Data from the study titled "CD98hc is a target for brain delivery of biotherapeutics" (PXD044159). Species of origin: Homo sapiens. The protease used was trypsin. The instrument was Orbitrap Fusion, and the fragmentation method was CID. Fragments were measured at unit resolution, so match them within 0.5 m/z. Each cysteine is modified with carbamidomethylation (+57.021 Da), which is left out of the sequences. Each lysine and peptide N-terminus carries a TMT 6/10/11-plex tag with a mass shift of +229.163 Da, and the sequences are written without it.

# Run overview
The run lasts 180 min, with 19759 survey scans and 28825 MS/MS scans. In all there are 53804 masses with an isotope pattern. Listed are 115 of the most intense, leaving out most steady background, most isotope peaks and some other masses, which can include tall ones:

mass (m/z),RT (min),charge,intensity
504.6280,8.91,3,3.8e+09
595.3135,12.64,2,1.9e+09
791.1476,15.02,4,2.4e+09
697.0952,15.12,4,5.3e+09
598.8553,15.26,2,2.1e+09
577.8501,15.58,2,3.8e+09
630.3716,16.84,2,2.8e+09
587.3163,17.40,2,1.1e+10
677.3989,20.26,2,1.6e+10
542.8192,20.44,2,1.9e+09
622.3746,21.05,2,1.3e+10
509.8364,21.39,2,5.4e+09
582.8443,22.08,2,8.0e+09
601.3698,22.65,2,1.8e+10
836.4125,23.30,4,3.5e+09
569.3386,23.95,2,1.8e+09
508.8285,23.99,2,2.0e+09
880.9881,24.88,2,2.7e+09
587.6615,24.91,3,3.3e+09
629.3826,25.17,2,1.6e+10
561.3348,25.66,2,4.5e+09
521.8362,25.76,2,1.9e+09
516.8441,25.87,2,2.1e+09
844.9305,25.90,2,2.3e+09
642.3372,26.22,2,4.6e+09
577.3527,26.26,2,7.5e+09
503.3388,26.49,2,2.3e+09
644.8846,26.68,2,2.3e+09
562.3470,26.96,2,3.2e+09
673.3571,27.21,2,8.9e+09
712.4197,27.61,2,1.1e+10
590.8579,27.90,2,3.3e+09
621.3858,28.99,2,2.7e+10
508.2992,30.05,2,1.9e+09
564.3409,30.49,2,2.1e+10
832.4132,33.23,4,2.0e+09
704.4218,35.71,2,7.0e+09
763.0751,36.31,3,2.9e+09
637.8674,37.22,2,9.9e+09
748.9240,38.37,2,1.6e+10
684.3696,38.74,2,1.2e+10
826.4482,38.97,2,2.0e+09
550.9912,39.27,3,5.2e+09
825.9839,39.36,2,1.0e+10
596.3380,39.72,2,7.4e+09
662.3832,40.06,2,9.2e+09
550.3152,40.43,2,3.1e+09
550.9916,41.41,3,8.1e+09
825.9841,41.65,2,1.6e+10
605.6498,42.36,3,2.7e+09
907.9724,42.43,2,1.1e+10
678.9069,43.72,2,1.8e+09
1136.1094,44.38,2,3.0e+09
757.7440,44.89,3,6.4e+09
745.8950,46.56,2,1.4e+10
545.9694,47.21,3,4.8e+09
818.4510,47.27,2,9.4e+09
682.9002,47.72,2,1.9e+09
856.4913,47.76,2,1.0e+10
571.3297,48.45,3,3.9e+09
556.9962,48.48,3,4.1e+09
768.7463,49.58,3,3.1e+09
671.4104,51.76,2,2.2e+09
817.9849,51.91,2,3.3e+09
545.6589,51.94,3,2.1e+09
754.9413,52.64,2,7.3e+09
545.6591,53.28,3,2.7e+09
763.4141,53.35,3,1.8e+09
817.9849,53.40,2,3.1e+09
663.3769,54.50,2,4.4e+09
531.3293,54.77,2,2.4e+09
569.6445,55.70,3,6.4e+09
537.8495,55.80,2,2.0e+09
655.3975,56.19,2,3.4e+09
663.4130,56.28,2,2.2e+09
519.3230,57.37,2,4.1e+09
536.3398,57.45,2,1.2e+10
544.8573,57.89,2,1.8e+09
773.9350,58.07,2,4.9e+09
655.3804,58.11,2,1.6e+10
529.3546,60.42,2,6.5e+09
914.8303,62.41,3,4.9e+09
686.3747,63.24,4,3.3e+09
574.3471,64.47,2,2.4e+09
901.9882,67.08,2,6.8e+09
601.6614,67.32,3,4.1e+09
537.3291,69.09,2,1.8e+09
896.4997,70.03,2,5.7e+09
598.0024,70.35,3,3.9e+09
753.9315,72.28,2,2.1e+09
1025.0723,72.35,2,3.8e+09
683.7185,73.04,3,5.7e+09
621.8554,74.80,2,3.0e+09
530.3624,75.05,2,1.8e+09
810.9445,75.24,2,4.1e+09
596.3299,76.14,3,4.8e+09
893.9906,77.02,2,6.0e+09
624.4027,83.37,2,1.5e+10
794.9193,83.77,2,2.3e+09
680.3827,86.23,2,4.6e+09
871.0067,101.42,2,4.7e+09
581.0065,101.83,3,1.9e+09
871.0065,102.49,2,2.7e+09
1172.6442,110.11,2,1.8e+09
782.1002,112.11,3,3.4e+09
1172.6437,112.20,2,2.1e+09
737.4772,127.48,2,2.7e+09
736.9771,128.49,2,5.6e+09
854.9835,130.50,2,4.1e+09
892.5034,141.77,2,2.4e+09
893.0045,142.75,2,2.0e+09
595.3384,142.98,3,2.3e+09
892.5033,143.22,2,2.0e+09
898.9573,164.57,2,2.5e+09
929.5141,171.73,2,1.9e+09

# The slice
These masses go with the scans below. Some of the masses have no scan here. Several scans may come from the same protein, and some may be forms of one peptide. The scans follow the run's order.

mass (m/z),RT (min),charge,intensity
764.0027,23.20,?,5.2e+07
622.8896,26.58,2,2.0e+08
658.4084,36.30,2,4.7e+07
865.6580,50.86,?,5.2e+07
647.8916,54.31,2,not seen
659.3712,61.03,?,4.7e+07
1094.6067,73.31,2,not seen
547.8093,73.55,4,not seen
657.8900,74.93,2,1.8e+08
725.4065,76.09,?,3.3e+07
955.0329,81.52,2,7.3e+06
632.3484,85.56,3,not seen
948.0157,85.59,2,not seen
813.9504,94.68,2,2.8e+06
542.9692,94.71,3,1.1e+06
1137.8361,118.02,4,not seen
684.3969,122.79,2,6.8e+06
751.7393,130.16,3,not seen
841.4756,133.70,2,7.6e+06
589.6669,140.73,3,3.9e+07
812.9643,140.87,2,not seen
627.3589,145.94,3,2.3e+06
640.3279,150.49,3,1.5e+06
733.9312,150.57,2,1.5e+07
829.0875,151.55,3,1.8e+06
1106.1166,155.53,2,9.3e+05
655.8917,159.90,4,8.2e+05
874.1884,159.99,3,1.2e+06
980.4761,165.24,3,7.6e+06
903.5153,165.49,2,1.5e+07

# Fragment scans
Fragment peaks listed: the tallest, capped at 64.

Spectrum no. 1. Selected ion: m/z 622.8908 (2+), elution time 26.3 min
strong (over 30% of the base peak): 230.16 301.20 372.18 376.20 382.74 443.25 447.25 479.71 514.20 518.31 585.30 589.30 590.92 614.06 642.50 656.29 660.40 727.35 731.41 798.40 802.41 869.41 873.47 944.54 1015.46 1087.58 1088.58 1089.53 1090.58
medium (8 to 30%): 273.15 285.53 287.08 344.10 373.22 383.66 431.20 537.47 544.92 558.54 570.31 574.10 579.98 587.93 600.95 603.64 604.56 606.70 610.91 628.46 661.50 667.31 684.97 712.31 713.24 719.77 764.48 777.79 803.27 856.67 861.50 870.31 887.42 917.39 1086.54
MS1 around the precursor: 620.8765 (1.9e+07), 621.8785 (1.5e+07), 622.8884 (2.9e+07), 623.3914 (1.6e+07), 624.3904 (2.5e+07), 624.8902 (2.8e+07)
What each peak is:
m/z 376.20: y1
m/z 447.25: y2
m/z 518.31: y3
m/z 589.30: y4
m/z 660.40: y5
m/z 731.41: y6
m/z 802.41: y7
m/z 873.47: y8
m/z 944.54: y9
m/z 301.20: b1
m/z 372.18: b2
m/z 443.25: b3
m/z 514.20: b4
m/z 585.30: b5
m/z 656.29: b6
m/z 727.35: b7
m/z 798.40: b8
m/z 869.41: b9
m/z 273.15: a1
m/z 344.10: a2
m/z 614.06: precursor-H2O++
m/z 373.22: b2 isotope
m/z 661.50: y5 isotope
m/z 803.27: y7 isotope
m/z 870.31: b9 isotope
Call: AAAAAAAAAK [0.99]

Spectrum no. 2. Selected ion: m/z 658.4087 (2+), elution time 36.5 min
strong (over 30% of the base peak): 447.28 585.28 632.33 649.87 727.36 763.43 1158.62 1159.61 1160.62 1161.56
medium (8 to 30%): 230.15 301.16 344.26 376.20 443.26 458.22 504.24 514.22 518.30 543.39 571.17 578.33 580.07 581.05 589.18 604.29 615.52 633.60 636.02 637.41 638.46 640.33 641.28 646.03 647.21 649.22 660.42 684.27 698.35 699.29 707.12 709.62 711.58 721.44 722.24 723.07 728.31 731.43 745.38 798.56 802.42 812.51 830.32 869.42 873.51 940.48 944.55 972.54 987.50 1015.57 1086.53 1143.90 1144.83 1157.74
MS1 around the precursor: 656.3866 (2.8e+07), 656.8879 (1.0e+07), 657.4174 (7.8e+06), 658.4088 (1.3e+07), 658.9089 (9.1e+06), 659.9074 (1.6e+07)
Against scan 1, this peptide measures about 71.04 Da heavier. Shared peaks include that scan's y2, y3, y4, y5, y6, y7, y8 and y9.
What each peak is:
m/z 376.20: y1
m/z 447.28: y2
m/z 518.30: y3
m/z 589.18: y4
m/z 660.42: y5
m/z 731.43: y6
m/z 802.42: y7
m/z 873.51: y8
m/z 944.55: y9
m/z 1015.57: y10
m/z 301.16: b1
m/z 443.26: b3
m/z 514.22: b4
m/z 585.28: b5
m/z 727.36: b7
m/z 869.42: b9
m/z 940.48: b10
m/z 344.26: a2
m/z 649.22: precursor-H2O++
m/z 728.31: b7 isotope
Call: AAAAAAAAAAK [0.99]

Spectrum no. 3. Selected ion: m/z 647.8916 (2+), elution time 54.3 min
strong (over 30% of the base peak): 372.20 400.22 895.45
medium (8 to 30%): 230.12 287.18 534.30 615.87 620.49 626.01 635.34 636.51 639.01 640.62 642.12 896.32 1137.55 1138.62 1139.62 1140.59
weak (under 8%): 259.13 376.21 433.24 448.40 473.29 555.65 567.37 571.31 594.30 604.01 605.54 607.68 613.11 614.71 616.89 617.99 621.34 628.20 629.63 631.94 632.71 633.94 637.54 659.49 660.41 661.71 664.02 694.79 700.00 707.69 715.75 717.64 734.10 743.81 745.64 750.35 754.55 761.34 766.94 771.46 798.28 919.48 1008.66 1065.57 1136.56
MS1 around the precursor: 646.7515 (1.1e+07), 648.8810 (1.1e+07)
What each peak is:
m/z 376.21: y1
m/z 433.24: y2
m/z 534.30: y3
m/z 635.34: y4
m/z 895.45: y6
m/z 1008.66: y7
m/z 287.18: b1
m/z 400.22: b2
m/z 660.41: b4
m/z 761.34: b5
m/z 919.48: b7
m/z 259.13: a1
m/z 372.20: a2
m/z 639.01: precursor-H2O++
m/z 896.32: y6 isotope
Call: GLPYTTGK [0.99]

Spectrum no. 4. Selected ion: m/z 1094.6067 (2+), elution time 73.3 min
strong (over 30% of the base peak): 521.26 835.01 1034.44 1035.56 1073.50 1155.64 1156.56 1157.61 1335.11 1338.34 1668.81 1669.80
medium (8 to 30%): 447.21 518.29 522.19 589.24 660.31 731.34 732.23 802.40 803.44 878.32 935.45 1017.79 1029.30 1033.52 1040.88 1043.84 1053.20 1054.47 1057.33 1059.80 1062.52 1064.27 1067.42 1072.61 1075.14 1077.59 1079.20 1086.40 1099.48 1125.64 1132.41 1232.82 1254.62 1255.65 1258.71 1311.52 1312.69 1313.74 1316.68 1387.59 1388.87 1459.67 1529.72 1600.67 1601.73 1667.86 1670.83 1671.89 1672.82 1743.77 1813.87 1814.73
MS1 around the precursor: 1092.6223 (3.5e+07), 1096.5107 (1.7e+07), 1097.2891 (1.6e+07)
What each peak is:
m/z 447.21: y2
m/z 518.29: y3
m/z 589.24: y4
m/z 660.31: y5
m/z 731.34: y6
m/z 802.40: y7
m/z 1155.64: y11
m/z 1254.62: y12
m/z 1311.52: y13
m/z 1667.86: y17
m/z 521.26: b3
m/z 1033.52: b9
m/z 1813.87: y18-NH3
m/z 1072.61: b10-H2O
m/z 1086.40: precursor-NH3++
m/z 1255.65: y12 isotope
m/z 1814.73: y18-NH3 isotope
Call: AGYPTGTGVGPQAAAAAAAK [0.99]

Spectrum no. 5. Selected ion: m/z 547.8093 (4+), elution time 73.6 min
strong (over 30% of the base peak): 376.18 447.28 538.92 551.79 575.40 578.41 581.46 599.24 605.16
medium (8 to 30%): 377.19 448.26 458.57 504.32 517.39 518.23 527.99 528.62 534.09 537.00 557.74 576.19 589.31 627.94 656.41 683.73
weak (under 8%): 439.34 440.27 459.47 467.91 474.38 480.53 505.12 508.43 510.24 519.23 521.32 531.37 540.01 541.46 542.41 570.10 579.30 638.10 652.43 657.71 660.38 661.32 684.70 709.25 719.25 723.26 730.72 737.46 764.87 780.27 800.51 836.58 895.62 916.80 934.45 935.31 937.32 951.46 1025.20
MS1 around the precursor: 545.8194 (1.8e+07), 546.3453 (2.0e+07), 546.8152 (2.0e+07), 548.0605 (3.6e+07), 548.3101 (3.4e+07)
The same neutral mass as scan 4, at another charge and at about the same time. Shared peaks include scan 4's b3, y2, y4 and y5.
What each peak is:
m/z 376.18: y1
m/z 447.28: y2
m/z 589.31: y4
m/z 660.38: y5
m/z 578.41: y11++
m/z 627.94: y12++
m/z 656.41: y13++
m/z 521.32: b3
m/z 719.25: b5
m/z 934.45: b8
m/z 517.39: b9++
m/z 537.00: b10-H2O++
m/z 377.19: y1 isotope
m/z 448.26: y2 isotope
Call: AGYPTGTGVGPQAAAAAAAK [0.99]

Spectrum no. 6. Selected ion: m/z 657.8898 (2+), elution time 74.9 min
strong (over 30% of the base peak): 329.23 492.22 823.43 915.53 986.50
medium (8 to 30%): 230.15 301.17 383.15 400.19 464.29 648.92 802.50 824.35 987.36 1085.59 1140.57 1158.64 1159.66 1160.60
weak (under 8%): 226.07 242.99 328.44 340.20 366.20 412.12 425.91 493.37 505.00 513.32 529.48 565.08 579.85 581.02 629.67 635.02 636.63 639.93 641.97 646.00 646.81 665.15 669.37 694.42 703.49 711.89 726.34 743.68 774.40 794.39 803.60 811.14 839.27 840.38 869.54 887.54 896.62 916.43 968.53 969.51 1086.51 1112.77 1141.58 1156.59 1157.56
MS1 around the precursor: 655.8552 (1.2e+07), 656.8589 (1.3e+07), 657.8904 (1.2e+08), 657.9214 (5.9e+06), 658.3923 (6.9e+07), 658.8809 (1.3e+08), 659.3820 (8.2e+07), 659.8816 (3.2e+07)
What each peak is:
m/z 400.19: y4
m/z 513.32: y5
m/z 669.37: y7
m/z 726.34: y8
m/z 823.43: y9
m/z 412.12: y9++
m/z 986.50: y10
m/z 329.23: b1
m/z 492.22: b2
m/z 703.49: b5
m/z 802.50: b6
m/z 915.53: b7
m/z 1140.57: b10
m/z 383.15: y4-NH3
m/z 968.53: y10-H2O
m/z 301.17: a1
m/z 464.29: a2
m/z 774.40: a6
m/z 648.92: precursor-H2O++
m/z 493.37: b2 isotope
m/z 803.60: b6 isotope
m/z 824.35: y9 isotope
m/z 916.43: b7 isotope
m/z 987.36: y10 isotope
m/z 1141.58: b10 isotope
Call: VYPGGVLPGAR [0.99]

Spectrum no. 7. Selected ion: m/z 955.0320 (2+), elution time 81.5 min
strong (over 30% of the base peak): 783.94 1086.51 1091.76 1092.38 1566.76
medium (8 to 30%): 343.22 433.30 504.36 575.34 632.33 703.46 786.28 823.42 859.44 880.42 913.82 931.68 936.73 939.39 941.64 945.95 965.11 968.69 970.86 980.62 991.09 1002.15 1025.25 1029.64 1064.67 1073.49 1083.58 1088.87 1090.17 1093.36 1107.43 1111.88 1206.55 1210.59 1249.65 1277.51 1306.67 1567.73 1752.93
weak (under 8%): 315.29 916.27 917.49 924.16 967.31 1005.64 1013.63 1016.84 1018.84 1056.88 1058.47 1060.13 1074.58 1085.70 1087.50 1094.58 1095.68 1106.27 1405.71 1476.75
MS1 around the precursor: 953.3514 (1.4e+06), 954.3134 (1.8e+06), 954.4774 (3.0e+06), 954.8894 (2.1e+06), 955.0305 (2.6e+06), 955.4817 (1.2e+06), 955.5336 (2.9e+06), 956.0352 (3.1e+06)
What each peak is:
m/z 433.30: y2
m/z 504.36: y3
m/z 632.33: y5
m/z 703.46: y6
m/z 859.44: y8
m/z 1029.64: y10
m/z 1086.51: y11
m/z 1249.65: y12
m/z 1306.67: y13
m/z 1566.76: y15
m/z 783.94: y15++
m/z 343.22: b1
m/z 823.42: b5
m/z 880.42: b6
m/z 1107.43: b9
m/z 1206.55: b10
m/z 1277.51: b11
m/z 1405.71: b13
m/z 1476.75: b14
m/z 315.29: a1
m/z 575.34: y4 or a3
m/z 945.95: precursor-H2O++
m/z 1087.50: y11 isotope
m/z 1567.73: y15 isotope
Call: LPYGYGP(+15.99)GGVAGAAGK [0.90]

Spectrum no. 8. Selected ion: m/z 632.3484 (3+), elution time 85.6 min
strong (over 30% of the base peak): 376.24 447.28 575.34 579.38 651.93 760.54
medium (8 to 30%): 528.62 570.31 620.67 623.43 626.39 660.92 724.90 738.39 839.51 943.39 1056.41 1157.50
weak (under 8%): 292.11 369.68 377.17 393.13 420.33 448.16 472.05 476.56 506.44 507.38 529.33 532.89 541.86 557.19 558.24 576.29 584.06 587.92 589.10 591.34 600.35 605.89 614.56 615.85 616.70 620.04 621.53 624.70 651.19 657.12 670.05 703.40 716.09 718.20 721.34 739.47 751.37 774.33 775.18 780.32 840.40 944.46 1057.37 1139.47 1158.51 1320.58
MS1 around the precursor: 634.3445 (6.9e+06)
What each peak is:
m/z 376.24: y1
m/z 447.28: y2
m/z 575.34: y3
m/z 738.39: y4
m/z 369.68: y4++
m/z 839.51: y5
m/z 420.33: y5++
m/z 780.32: b6
m/z 943.39: b7
m/z 1056.41: b8
m/z 528.62: b8++
m/z 1157.50: b9
m/z 579.38: b9++
m/z 1320.58: b10
m/z 660.92: b10++
m/z 724.90: b11++
m/z 760.54: b12++
m/z 721.34: y4-NH3
m/z 570.31: b9-H2O++
m/z 651.93: b10-H2O++
m/z 751.37: b12-H2O++
m/z 626.39: precursor-H2O+++
m/z 377.17: y1 isotope
m/z 448.16: y2 isotope
m/z 576.29: y3 isotope
m/z 739.47: y4 isotope
m/z 840.40: y5 isotope
m/z 944.46: b7 isotope
m/z 1057.37: b8 isotope
m/z 1158.51: b9 isotope
Call: VSSYGGYLTYQAK [0.99]

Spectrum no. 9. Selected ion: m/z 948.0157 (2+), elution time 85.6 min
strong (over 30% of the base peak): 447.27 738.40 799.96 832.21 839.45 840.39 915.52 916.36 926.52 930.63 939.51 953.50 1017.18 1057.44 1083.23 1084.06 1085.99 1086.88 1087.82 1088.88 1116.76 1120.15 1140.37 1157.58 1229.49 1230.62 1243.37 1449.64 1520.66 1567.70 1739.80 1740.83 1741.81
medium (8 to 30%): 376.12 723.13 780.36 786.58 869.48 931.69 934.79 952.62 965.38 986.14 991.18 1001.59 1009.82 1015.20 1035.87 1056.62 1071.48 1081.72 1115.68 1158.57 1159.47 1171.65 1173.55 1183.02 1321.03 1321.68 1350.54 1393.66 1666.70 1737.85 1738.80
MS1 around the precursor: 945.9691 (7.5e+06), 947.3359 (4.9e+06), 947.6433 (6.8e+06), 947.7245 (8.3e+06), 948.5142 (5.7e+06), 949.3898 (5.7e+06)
The same neutral mass as scan 8, at another charge and at about the same time. Shared peaks include that scan's b6, b8, b9, y1, y2, y4 and y5.
What each peak is:
m/z 376.12: y1
m/z 447.27: y2
m/z 738.40: y4
m/z 839.45: y5
m/z 952.62: y6
m/z 1115.68: y7
m/z 1229.49: y9
m/z 723.13: b5
m/z 780.36: b6
m/z 1056.62: b8
m/z 1157.58: b9
m/z 840.39: y5 isotope
m/z 1158.57: b9 isotope
Call: VSSYGGYLTYQAK [0.90]

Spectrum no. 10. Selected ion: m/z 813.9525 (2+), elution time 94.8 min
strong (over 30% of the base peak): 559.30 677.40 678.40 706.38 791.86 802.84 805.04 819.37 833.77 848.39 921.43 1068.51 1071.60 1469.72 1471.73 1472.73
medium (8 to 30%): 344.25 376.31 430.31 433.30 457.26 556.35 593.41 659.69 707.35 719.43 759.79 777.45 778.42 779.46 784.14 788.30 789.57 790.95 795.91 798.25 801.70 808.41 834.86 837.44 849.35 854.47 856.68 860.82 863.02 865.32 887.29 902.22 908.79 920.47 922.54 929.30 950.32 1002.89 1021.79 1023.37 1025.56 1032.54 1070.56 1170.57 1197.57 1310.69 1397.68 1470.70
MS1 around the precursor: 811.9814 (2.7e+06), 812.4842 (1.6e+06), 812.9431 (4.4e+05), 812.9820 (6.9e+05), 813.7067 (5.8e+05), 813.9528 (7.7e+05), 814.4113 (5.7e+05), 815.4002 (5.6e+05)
What each peak is:
m/z 376.31: y1
m/z 433.30: y2
m/z 593.41: y3
m/z 707.35: y4
m/z 808.41: y5
m/z 921.43: y6
m/z 1068.51: y7
m/z 1197.57: y8
m/z 1310.69: y9
m/z 430.31: b2
m/z 559.30: b3
m/z 706.38: b4
m/z 819.37: b5
m/z 920.47: b6
m/z 805.04: precursor-H2O++
m/z 922.54: y6 isotope
Call: SLEFITNCGK [0.99]

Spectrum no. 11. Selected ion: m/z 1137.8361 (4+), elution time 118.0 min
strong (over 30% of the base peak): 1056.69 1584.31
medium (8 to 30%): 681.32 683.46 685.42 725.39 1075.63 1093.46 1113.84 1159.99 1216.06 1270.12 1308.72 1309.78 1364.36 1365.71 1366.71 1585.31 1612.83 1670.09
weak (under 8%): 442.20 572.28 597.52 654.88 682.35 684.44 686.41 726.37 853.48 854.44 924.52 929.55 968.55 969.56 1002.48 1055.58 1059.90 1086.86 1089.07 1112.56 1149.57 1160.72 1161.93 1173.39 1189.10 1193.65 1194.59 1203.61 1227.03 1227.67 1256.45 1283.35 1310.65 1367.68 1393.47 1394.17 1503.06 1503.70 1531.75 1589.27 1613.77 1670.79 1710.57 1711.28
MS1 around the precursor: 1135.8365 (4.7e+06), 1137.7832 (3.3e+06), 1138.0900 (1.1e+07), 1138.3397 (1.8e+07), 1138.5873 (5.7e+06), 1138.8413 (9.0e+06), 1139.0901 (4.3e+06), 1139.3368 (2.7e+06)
What each peak is:
m/z 1075.63: y11
m/z 1612.83: y17
m/z 1670.09: y18
m/z 1086.86: y24++
m/z 1216.06: y36+++
m/z 572.28: y5-NH3
m/z 1227.67: b10-NH3
m/z 1613.77: y17 isotope
Call: DGLPGHPGQRGEVGFQGKTGPPGPPGVVGPQGAAGETGPMGER [0.15] / TILPAAAQDVYYRDEIGN(+0.98)VSTSHLLILDDSVEM(+15.99)EIRPR picked at isotope +2 [0.10] / TILPAAAQDVYYRDEIGNVSTSHLLILDDSVEMEIRP(+15.99)R picked at isotope +3 [0.05] / something else [0.70]

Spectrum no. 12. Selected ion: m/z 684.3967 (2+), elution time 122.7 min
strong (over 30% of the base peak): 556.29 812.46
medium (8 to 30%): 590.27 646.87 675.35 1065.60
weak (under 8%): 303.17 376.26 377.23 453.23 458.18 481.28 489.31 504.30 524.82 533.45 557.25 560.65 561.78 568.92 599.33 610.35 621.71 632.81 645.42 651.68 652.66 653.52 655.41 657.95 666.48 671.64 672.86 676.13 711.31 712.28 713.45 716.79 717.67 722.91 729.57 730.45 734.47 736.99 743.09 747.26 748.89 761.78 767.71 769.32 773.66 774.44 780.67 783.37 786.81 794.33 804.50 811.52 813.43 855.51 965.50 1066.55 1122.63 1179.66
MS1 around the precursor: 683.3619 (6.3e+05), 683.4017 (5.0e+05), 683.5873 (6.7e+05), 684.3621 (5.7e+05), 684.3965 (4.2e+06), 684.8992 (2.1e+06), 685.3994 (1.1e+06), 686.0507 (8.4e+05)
What each peak is:
m/z 303.17: y4
m/z 556.29: y7
m/z 655.41: y8
m/z 769.32: y10
m/z 599.33: b5
m/z 713.45: b7
m/z 812.46: b8
m/z 1065.60: b11
m/z 1122.63: b12
m/z 1179.66: b13
m/z 458.18: a4
m/z 675.35: precursor-H2O++
m/z 557.25: y7 isotope
m/z 813.43: b8 isotope
m/z 1066.55: b11 isotope
Call: AGAGLGGVPGVGGLG [0.99]

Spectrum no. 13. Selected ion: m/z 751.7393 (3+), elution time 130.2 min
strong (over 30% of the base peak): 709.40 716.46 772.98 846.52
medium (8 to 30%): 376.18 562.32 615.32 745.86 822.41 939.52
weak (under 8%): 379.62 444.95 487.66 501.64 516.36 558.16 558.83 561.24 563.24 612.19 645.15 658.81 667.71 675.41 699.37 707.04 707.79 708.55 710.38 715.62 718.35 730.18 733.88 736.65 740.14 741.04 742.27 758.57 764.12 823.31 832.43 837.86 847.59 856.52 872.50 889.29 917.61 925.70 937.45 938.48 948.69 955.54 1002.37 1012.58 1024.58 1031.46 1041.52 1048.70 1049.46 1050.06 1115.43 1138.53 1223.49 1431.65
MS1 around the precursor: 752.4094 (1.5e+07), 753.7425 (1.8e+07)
What each peak is:
m/z 376.18: y1
m/z 562.32: y2
m/z 709.40: y3
m/z 822.41: y4
m/z 937.45: y5
m/z 1024.58: y6
m/z 1138.53: y7
m/z 379.62: b4++
m/z 889.29: b5
m/z 1002.37: b6
m/z 558.16: b7++
m/z 615.32: b8++
m/z 658.81: b9++
m/z 1431.65: b10
m/z 716.46: b10++
m/z 772.98: b11++
m/z 846.52: b12++
m/z 939.52: b13++
m/z 745.86: precursor-H2O+++
m/z 563.24: y2 isotope
m/z 710.38: y3 isotope
m/z 823.31: y4 isotope
m/z 938.48: y5 isotope
Call: NREEMLLNSDIFWK [0.99]

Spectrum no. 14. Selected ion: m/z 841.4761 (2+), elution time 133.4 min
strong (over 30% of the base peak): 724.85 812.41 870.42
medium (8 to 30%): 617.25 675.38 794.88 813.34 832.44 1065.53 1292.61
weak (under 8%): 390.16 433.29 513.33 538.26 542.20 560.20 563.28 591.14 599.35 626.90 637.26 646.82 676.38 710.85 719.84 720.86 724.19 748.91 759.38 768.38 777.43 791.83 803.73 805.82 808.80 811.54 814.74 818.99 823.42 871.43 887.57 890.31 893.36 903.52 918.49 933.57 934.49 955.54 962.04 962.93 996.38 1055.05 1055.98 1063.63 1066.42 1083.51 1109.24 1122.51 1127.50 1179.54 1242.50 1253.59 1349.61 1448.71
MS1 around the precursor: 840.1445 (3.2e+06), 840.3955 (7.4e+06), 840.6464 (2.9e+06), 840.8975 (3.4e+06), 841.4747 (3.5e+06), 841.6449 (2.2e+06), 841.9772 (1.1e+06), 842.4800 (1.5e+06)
Against scan 12, this peptide measures about 314.16 Da heavier. The peaks in common include that scan's b5, b8, b11 and b12. Moved by the same mass: that scan's y4 to 617.25 (y8 here), y7 to 870.42 (y11 here), y10 to 1083.51 (y14 here).
What each peak is:
m/z 390.16: y5
m/z 560.20: y7
m/z 617.25: y8
m/z 870.42: y11
m/z 1083.51: y14
m/z 599.35: b5
m/z 812.41: b8
m/z 1065.53: b11
m/z 1122.51: b12
m/z 1292.61: b14
m/z 542.20: y7-H2O
m/z 832.44: precursor-H2O++
m/z 813.34: b8 isotope
m/z 871.43: y11 isotope
m/z 1066.42: b11 isotope
Call: AGAGLGGVPGVGGLGVSAG [0.99]

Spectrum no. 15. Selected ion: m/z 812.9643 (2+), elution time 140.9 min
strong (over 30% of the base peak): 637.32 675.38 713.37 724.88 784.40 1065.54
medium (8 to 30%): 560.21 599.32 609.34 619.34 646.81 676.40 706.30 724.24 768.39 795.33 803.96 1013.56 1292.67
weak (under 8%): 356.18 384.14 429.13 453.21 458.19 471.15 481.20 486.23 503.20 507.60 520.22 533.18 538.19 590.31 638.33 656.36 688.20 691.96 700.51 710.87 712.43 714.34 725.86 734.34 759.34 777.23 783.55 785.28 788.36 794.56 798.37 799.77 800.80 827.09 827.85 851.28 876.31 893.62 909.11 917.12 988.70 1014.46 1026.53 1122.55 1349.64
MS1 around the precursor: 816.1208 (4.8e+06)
Compared with scan 14, the neutral mass is about 57.02 Da lighter. Shared peaks include scan 14's b5, b11, b12 and b14. Shifted by that mass: that scan's y7 to 503.20 (y6 here), y8 to 560.21 (y7 here), y14 to 1026.53 (y13 here).
What each peak is:
m/z 503.20: y6
m/z 560.21: y7
m/z 1026.53: y13
m/z 486.23: b4
m/z 599.32: b5
m/z 656.36: b6
m/z 713.37: b7
m/z 1065.54: b11
m/z 1122.55: b12
m/z 1292.67: b14
m/z 1349.64: b15
m/z 795.33: y10-H2O
m/z 458.19: a4
m/z 784.40: a8
m/z 803.96: precursor-H2O++
m/z 714.34: b7 isotope
Call: AGAGLGGVPGVGGLGVSA [0.99]

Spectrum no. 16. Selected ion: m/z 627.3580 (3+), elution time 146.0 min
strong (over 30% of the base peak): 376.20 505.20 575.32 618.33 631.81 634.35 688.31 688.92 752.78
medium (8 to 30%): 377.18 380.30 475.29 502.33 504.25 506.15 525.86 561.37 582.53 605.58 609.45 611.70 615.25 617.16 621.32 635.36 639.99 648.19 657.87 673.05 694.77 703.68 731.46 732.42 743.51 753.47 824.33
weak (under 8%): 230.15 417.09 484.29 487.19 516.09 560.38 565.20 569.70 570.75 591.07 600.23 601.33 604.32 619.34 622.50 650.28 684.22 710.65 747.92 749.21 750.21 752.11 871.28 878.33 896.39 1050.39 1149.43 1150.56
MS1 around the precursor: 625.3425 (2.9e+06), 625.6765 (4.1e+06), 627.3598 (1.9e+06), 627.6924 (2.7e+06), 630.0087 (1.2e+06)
What each peak is:
m/z 376.20: y1
m/z 505.20: y2
m/z 618.33: y3
m/z 731.46: y4
m/z 634.35: b4
m/z 1050.39: b8
m/z 525.86: b8++
m/z 631.81: b10++
m/z 688.31: b11++
m/z 752.78: b12++
m/z 487.19: y2-H2O
m/z 575.32: y8++ or b9++
m/z 615.25: y9-NH3++ or y9-H2O++
m/z 621.32: precursor-H2O+++
m/z 377.18: y1 isotope
m/z 506.15: y2 isotope
m/z 619.34: y3 isotope
m/z 635.36: b4 isotope
m/z 732.42: y4 isotope
Call: SFGLPGDM(+15.99)VLLEK [0.85] / SFGLP(+15.99)GDMVLLEK [0.10]

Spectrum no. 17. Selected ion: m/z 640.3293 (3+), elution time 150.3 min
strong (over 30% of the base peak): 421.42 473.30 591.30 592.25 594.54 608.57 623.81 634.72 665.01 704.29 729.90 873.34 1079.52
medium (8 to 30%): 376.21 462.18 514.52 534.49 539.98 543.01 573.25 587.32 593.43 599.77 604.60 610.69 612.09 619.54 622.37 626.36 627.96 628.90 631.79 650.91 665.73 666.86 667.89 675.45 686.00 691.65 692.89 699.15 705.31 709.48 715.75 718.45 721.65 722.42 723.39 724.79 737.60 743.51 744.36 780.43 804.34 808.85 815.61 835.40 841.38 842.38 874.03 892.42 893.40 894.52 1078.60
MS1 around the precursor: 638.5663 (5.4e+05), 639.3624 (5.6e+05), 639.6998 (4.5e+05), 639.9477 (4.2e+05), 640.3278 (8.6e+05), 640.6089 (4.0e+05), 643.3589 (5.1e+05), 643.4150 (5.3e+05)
What each peak is:
m/z 462.18: y4
m/z 704.29: y6
m/z 841.38: y7
m/z 421.42: y7++
m/z 514.52: y8++
m/z 543.01: y9++
m/z 835.40: b5
m/z 892.42: b6
m/z 1078.60: b7
m/z 539.98: b7++
m/z 608.57: b8++
m/z 815.61: b12++
m/z 873.34: b13++
m/z 573.25: b3-H2O or y5-H2O
m/z 591.30: b3 or y5
m/z 665.01: b9++ or y11++
m/z 722.42: y12++ or b4
m/z 705.31: y6 isotope
Call: FVDMLGWHLETADR [0.99]

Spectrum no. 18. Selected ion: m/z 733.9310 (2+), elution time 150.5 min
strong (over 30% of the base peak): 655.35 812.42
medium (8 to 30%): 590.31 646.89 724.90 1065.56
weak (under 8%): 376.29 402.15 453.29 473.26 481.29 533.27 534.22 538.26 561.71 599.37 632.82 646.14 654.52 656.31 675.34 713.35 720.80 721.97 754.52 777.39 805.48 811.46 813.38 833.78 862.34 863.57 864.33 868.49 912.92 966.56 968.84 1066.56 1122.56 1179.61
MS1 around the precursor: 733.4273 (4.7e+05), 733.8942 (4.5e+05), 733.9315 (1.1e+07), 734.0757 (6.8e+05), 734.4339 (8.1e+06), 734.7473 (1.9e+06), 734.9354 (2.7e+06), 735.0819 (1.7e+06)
Against scan 12, this peptide measures about 99.07 Da heavier. Recurring here: scan 12's b5, b7, b8, b11, b12 and b13. Shifted by that mass: scan 12's y4 to 402.15 (y5 here), y7 to 655.35 (y8 here), y10 to 868.49 (y11 here).
What each peak is:
m/z 402.15: y5
m/z 655.35: y8
m/z 811.46: y10
m/z 868.49: y11
m/z 599.37: b5
m/z 656.31: b6
m/z 713.35: b7
m/z 812.42: b8
m/z 1065.56: b11
m/z 1122.56: b12
m/z 1179.61: b13
m/z 724.90: precursor-H2O++
m/z 813.38: b8 isotope
m/z 1066.56: b11 isotope
Call: AGAGLGGVPGVGGLGV [0.99]

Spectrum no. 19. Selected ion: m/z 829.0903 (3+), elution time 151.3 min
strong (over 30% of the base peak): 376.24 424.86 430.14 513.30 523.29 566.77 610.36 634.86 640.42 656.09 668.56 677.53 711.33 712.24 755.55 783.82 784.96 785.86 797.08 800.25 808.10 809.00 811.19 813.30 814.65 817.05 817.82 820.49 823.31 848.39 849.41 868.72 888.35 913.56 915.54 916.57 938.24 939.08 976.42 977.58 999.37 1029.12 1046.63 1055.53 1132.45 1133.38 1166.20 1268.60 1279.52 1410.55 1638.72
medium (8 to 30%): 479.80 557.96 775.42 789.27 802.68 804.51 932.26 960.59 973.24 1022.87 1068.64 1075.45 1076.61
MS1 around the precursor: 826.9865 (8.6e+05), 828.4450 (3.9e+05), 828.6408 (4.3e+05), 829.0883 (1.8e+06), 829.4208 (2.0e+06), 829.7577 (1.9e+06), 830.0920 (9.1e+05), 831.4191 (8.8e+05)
What each peak is:
m/z 376.24: y1
m/z 523.29: y2
m/z 610.36: y3
m/z 711.33: y4
m/z 848.39: y5
m/z 424.86: y5++
m/z 976.42: y6
m/z 1075.45: y7
m/z 677.53: y9++
m/z 800.25: y11++
m/z 915.54: y13++
m/z 430.14: b2
m/z 1132.45: b8
m/z 566.77: b8++
m/z 1279.52: b9
m/z 640.42: b9++
m/z 1410.55: b10
m/z 755.55: b11++
m/z 888.35: b13++
m/z 938.24: b14++
m/z 1055.53: b16++
m/z 479.80: y6-H2O++
m/z 999.37: b7-H2O
m/z 557.96: b8-H2O++
m/z 973.24: b15-H2O++ or b15-NH3++
m/z 823.31: precursor-H2O+++
m/z 712.24: y4 isotope
m/z 849.41: y5 isotope
m/z 1133.38: b8 isotope
Call: SLPEETMDFMVQHTSFK [0.99]

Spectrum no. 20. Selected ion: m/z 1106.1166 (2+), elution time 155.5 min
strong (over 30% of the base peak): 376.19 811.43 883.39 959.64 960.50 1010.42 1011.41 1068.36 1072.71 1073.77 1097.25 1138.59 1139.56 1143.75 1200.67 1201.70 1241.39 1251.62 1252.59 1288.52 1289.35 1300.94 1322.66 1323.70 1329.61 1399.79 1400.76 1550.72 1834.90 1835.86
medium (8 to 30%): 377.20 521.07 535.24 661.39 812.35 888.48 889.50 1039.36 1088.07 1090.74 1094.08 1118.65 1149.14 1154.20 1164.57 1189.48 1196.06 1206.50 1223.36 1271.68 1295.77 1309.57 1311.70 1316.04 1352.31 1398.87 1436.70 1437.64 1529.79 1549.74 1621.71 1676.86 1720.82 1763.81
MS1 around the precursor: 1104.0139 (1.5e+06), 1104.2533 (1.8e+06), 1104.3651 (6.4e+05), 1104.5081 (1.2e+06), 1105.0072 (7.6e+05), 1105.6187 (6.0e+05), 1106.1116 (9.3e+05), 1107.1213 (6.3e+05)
What each peak is:
m/z 376.19: y1
m/z 661.39: y4
m/z 888.48: y6
m/z 959.64: y7
m/z 1072.71: y8
m/z 1143.75: y9
m/z 1200.67: y10
m/z 1329.61: y11
m/z 1400.76: y12
m/z 1529.79: y13
m/z 1676.86: y14
m/z 1763.81: y15
m/z 1834.90: y16
m/z 535.24: b3
m/z 811.43: b5
m/z 1068.36: b8
m/z 1139.56: b9
m/z 1252.59: b10
m/z 1323.70: b11
m/z 1437.64: b12
m/z 1550.72: b13
m/z 1621.71: b14
m/z 1720.82: b15
m/z 1835.86: b16
m/z 1311.70: y11-H2O
m/z 1097.25: precursor-H2O++
m/z 812.35: b5 isotope
m/z 889.50: y6 isotope
m/z 960.50: y7 isotope
Call: FASFEAQ(+0.98)GALANIAVDK [0.70] / something else [0.30]

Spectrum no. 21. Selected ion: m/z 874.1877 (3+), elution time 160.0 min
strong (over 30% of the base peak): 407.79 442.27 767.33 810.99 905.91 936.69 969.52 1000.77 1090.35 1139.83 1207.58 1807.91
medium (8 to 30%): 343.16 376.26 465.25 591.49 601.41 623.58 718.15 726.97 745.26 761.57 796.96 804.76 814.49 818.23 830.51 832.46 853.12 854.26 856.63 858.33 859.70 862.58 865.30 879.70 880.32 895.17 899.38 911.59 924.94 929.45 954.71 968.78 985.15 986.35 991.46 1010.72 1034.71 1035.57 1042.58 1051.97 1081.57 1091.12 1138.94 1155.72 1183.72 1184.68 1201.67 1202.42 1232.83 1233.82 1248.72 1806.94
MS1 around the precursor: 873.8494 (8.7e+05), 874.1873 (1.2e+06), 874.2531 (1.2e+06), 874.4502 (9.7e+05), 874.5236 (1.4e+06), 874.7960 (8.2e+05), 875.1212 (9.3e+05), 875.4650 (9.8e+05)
What each peak is:
m/z 376.26: y1
m/z 601.41: y4
m/z 814.49: y6
m/z 407.79: y6++
m/z 929.45: y7
m/z 465.25: y7++
m/z 1042.58: y8
m/z 1155.72: y9
m/z 985.15: y17++
m/z 1090.35: y19++
m/z 1139.83: y20++
m/z 343.16: b1
m/z 442.27: b2
m/z 1081.57: b8
m/z 1806.94: b15
m/z 1010.72: b17++
m/z 761.57: y13-H2O++
m/z 895.17: b15-H2O++
m/z 911.59: y16-H2O++ or y7-H2O
Call: IVPLENGEVVVSLIN(+0.98)GRPGAK [0.99]

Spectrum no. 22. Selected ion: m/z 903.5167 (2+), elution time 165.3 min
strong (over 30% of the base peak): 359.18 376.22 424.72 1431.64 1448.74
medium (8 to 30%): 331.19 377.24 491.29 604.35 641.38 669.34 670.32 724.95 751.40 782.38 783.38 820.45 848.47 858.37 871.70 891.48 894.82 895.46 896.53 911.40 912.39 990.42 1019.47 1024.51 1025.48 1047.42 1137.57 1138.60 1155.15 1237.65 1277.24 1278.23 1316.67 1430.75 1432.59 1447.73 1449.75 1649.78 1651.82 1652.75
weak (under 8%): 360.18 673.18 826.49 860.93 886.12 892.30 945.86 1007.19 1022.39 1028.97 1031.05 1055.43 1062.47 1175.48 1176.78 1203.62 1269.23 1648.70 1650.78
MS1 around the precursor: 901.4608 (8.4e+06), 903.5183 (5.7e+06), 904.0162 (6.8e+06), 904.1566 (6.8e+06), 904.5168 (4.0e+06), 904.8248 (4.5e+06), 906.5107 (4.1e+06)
What each peak is:
m/z 376.22: y1
m/z 491.29: y2
m/z 604.35: y3
m/z 751.40: y4
m/z 911.40: y5
m/z 1024.51: y6
m/z 1137.57: y7
m/z 1447.73: y10
m/z 359.18: b1
m/z 669.34: b4
m/z 782.38: b5
m/z 895.46: b6
m/z 1055.43: b7
m/z 331.19: a1
m/z 641.38: a4
m/z 1430.75: b10 or y10-NH3
m/z 360.18: b1 isotope
m/z 377.24: y1 isotope
m/z 896.53: b6 isotope
Call: EPNVLICFIDK [0.99]

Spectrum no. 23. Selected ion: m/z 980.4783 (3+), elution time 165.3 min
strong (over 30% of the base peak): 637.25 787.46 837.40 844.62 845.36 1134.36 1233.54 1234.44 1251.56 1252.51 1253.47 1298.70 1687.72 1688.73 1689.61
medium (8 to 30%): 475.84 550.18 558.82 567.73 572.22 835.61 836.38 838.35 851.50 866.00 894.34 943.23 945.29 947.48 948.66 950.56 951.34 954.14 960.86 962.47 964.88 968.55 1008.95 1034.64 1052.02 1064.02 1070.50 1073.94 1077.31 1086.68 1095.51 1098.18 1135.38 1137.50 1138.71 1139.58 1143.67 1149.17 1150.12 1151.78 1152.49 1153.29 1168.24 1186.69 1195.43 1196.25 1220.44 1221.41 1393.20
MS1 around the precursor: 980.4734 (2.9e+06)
What each peak is:
m/z 550.18: y4
m/z 637.25: y5
m/z 837.40: y7
m/z 1220.44: y10
m/z 1688.73: y14
m/z 844.62: y14++
m/z 894.34: y15++
m/z 945.29: y16++
m/z 1077.31: y18++
m/z 1134.36: y19++
m/z 1298.70: y22++
m/z 572.22: b3
m/z 475.84: b6++
m/z 1152.49: b8
m/z 1251.56: b9
m/z 1052.02: b16++
m/z 1095.51: b17++
m/z 1195.43: b19++
m/z 1233.54: b9-H2O
m/z 851.50: b13-H2O++
m/z 1086.68: b17-H2O++
m/z 1186.69: b19-H2O++
m/z 787.46: b5 or y13-H2O++
m/z 838.35: y7 isotope
m/z 1252.51: b9 isotope
m/z 1689.61: y14 isotope
Call: NPMTNYTTVPQ(+0.98)ELMDHSISPFMR [0.65] / NPMTNYTTVPQELMDHSISPFMR picked at isotope +1 [0.10] / something else [0.25]

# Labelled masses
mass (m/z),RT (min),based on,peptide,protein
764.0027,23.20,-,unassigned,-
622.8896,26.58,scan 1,AAAAAAAAAK,ELN (or a close relative)
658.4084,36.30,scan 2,AAAAAAAAAAK,ELN (or a close relative)
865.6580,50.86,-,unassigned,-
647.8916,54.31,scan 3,GLPYTTGK,ELN
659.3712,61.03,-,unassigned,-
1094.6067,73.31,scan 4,AGYPTGTGVGPQAAAAAAAK,ELN
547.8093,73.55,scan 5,AGYPTGTGVGPQAAAAAAAK,ELN
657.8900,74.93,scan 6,VYPGGVLPGAR,ELN
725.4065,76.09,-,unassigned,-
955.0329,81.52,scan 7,LPYGYGP(+15.99)GGVAGAAGK,ELN
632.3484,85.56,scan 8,VSSYGGYLTYQAK,LAMA3
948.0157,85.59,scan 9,VSSYGGYLTYQAK,LAMA3
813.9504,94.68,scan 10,SLEFITNCGK,LAMA3
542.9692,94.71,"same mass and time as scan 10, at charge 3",SLEFITNCGK,LAMA3
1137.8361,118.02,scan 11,DGLPGHPGQRGEVGFQGKTGPPGPPGVVGPQGAAGETGPMGER (only a guess),-
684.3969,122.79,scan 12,AGAGLGGVPGVGGLG,ELN
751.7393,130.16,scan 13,NREEMLLNSDIFWK,ILVBL
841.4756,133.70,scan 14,AGAGLGGVPGVGGLGVSAG,ELN
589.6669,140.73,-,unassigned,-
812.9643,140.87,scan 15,AGAGLGGVPGVGGLGVSA,ELN
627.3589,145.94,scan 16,SFGLPGDM(+15.99)VLLEK (site uncertain),LAMA3
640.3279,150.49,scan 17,FVDMLGWHLETADR,LAMA3
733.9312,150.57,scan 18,AGAGLGGVPGVGGLGV,ELN
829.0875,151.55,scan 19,SLPEETMDFMVQHTSFK,SULT1A3
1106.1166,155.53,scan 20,FASFEAQ(+0.98)GALANIAVDK (uncertain),"HLA-DRA, if the peptide is right"
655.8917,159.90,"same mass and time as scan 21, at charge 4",IVPLENGEVVVSLIN(+0.98)GRPGAK,LAMA3
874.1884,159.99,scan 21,IVPLENGEVVVSLIN(+0.98)GRPGAK,LAMA3
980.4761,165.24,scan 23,NPMTNYTTVPQ(+0.98)ELMDHSISPFMR (uncertain),"SULT1A3, if the peptide is right"
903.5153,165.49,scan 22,EPNVLICFIDK,HLA-DRA

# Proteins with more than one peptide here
- Scans 1, 2, 3, 4, 5, 6, 7, 12, 14, 15 and 18: 10 peptides of Elastin (ELN, P15502). These scans cover residues 108-126, 149-159, 218-261 and 302-312 of its 786 residues. 2 of the peptides could also come from a close relative.
- Scans 8, 9, 10, 16, 17 and 21: 5 peptides of Laminin subunit alpha-3 (LAMA3, Q16787). These scans cover residues 221-241, 1225-1234, 1475-1488 and 1529-1554 of its 3333 residues.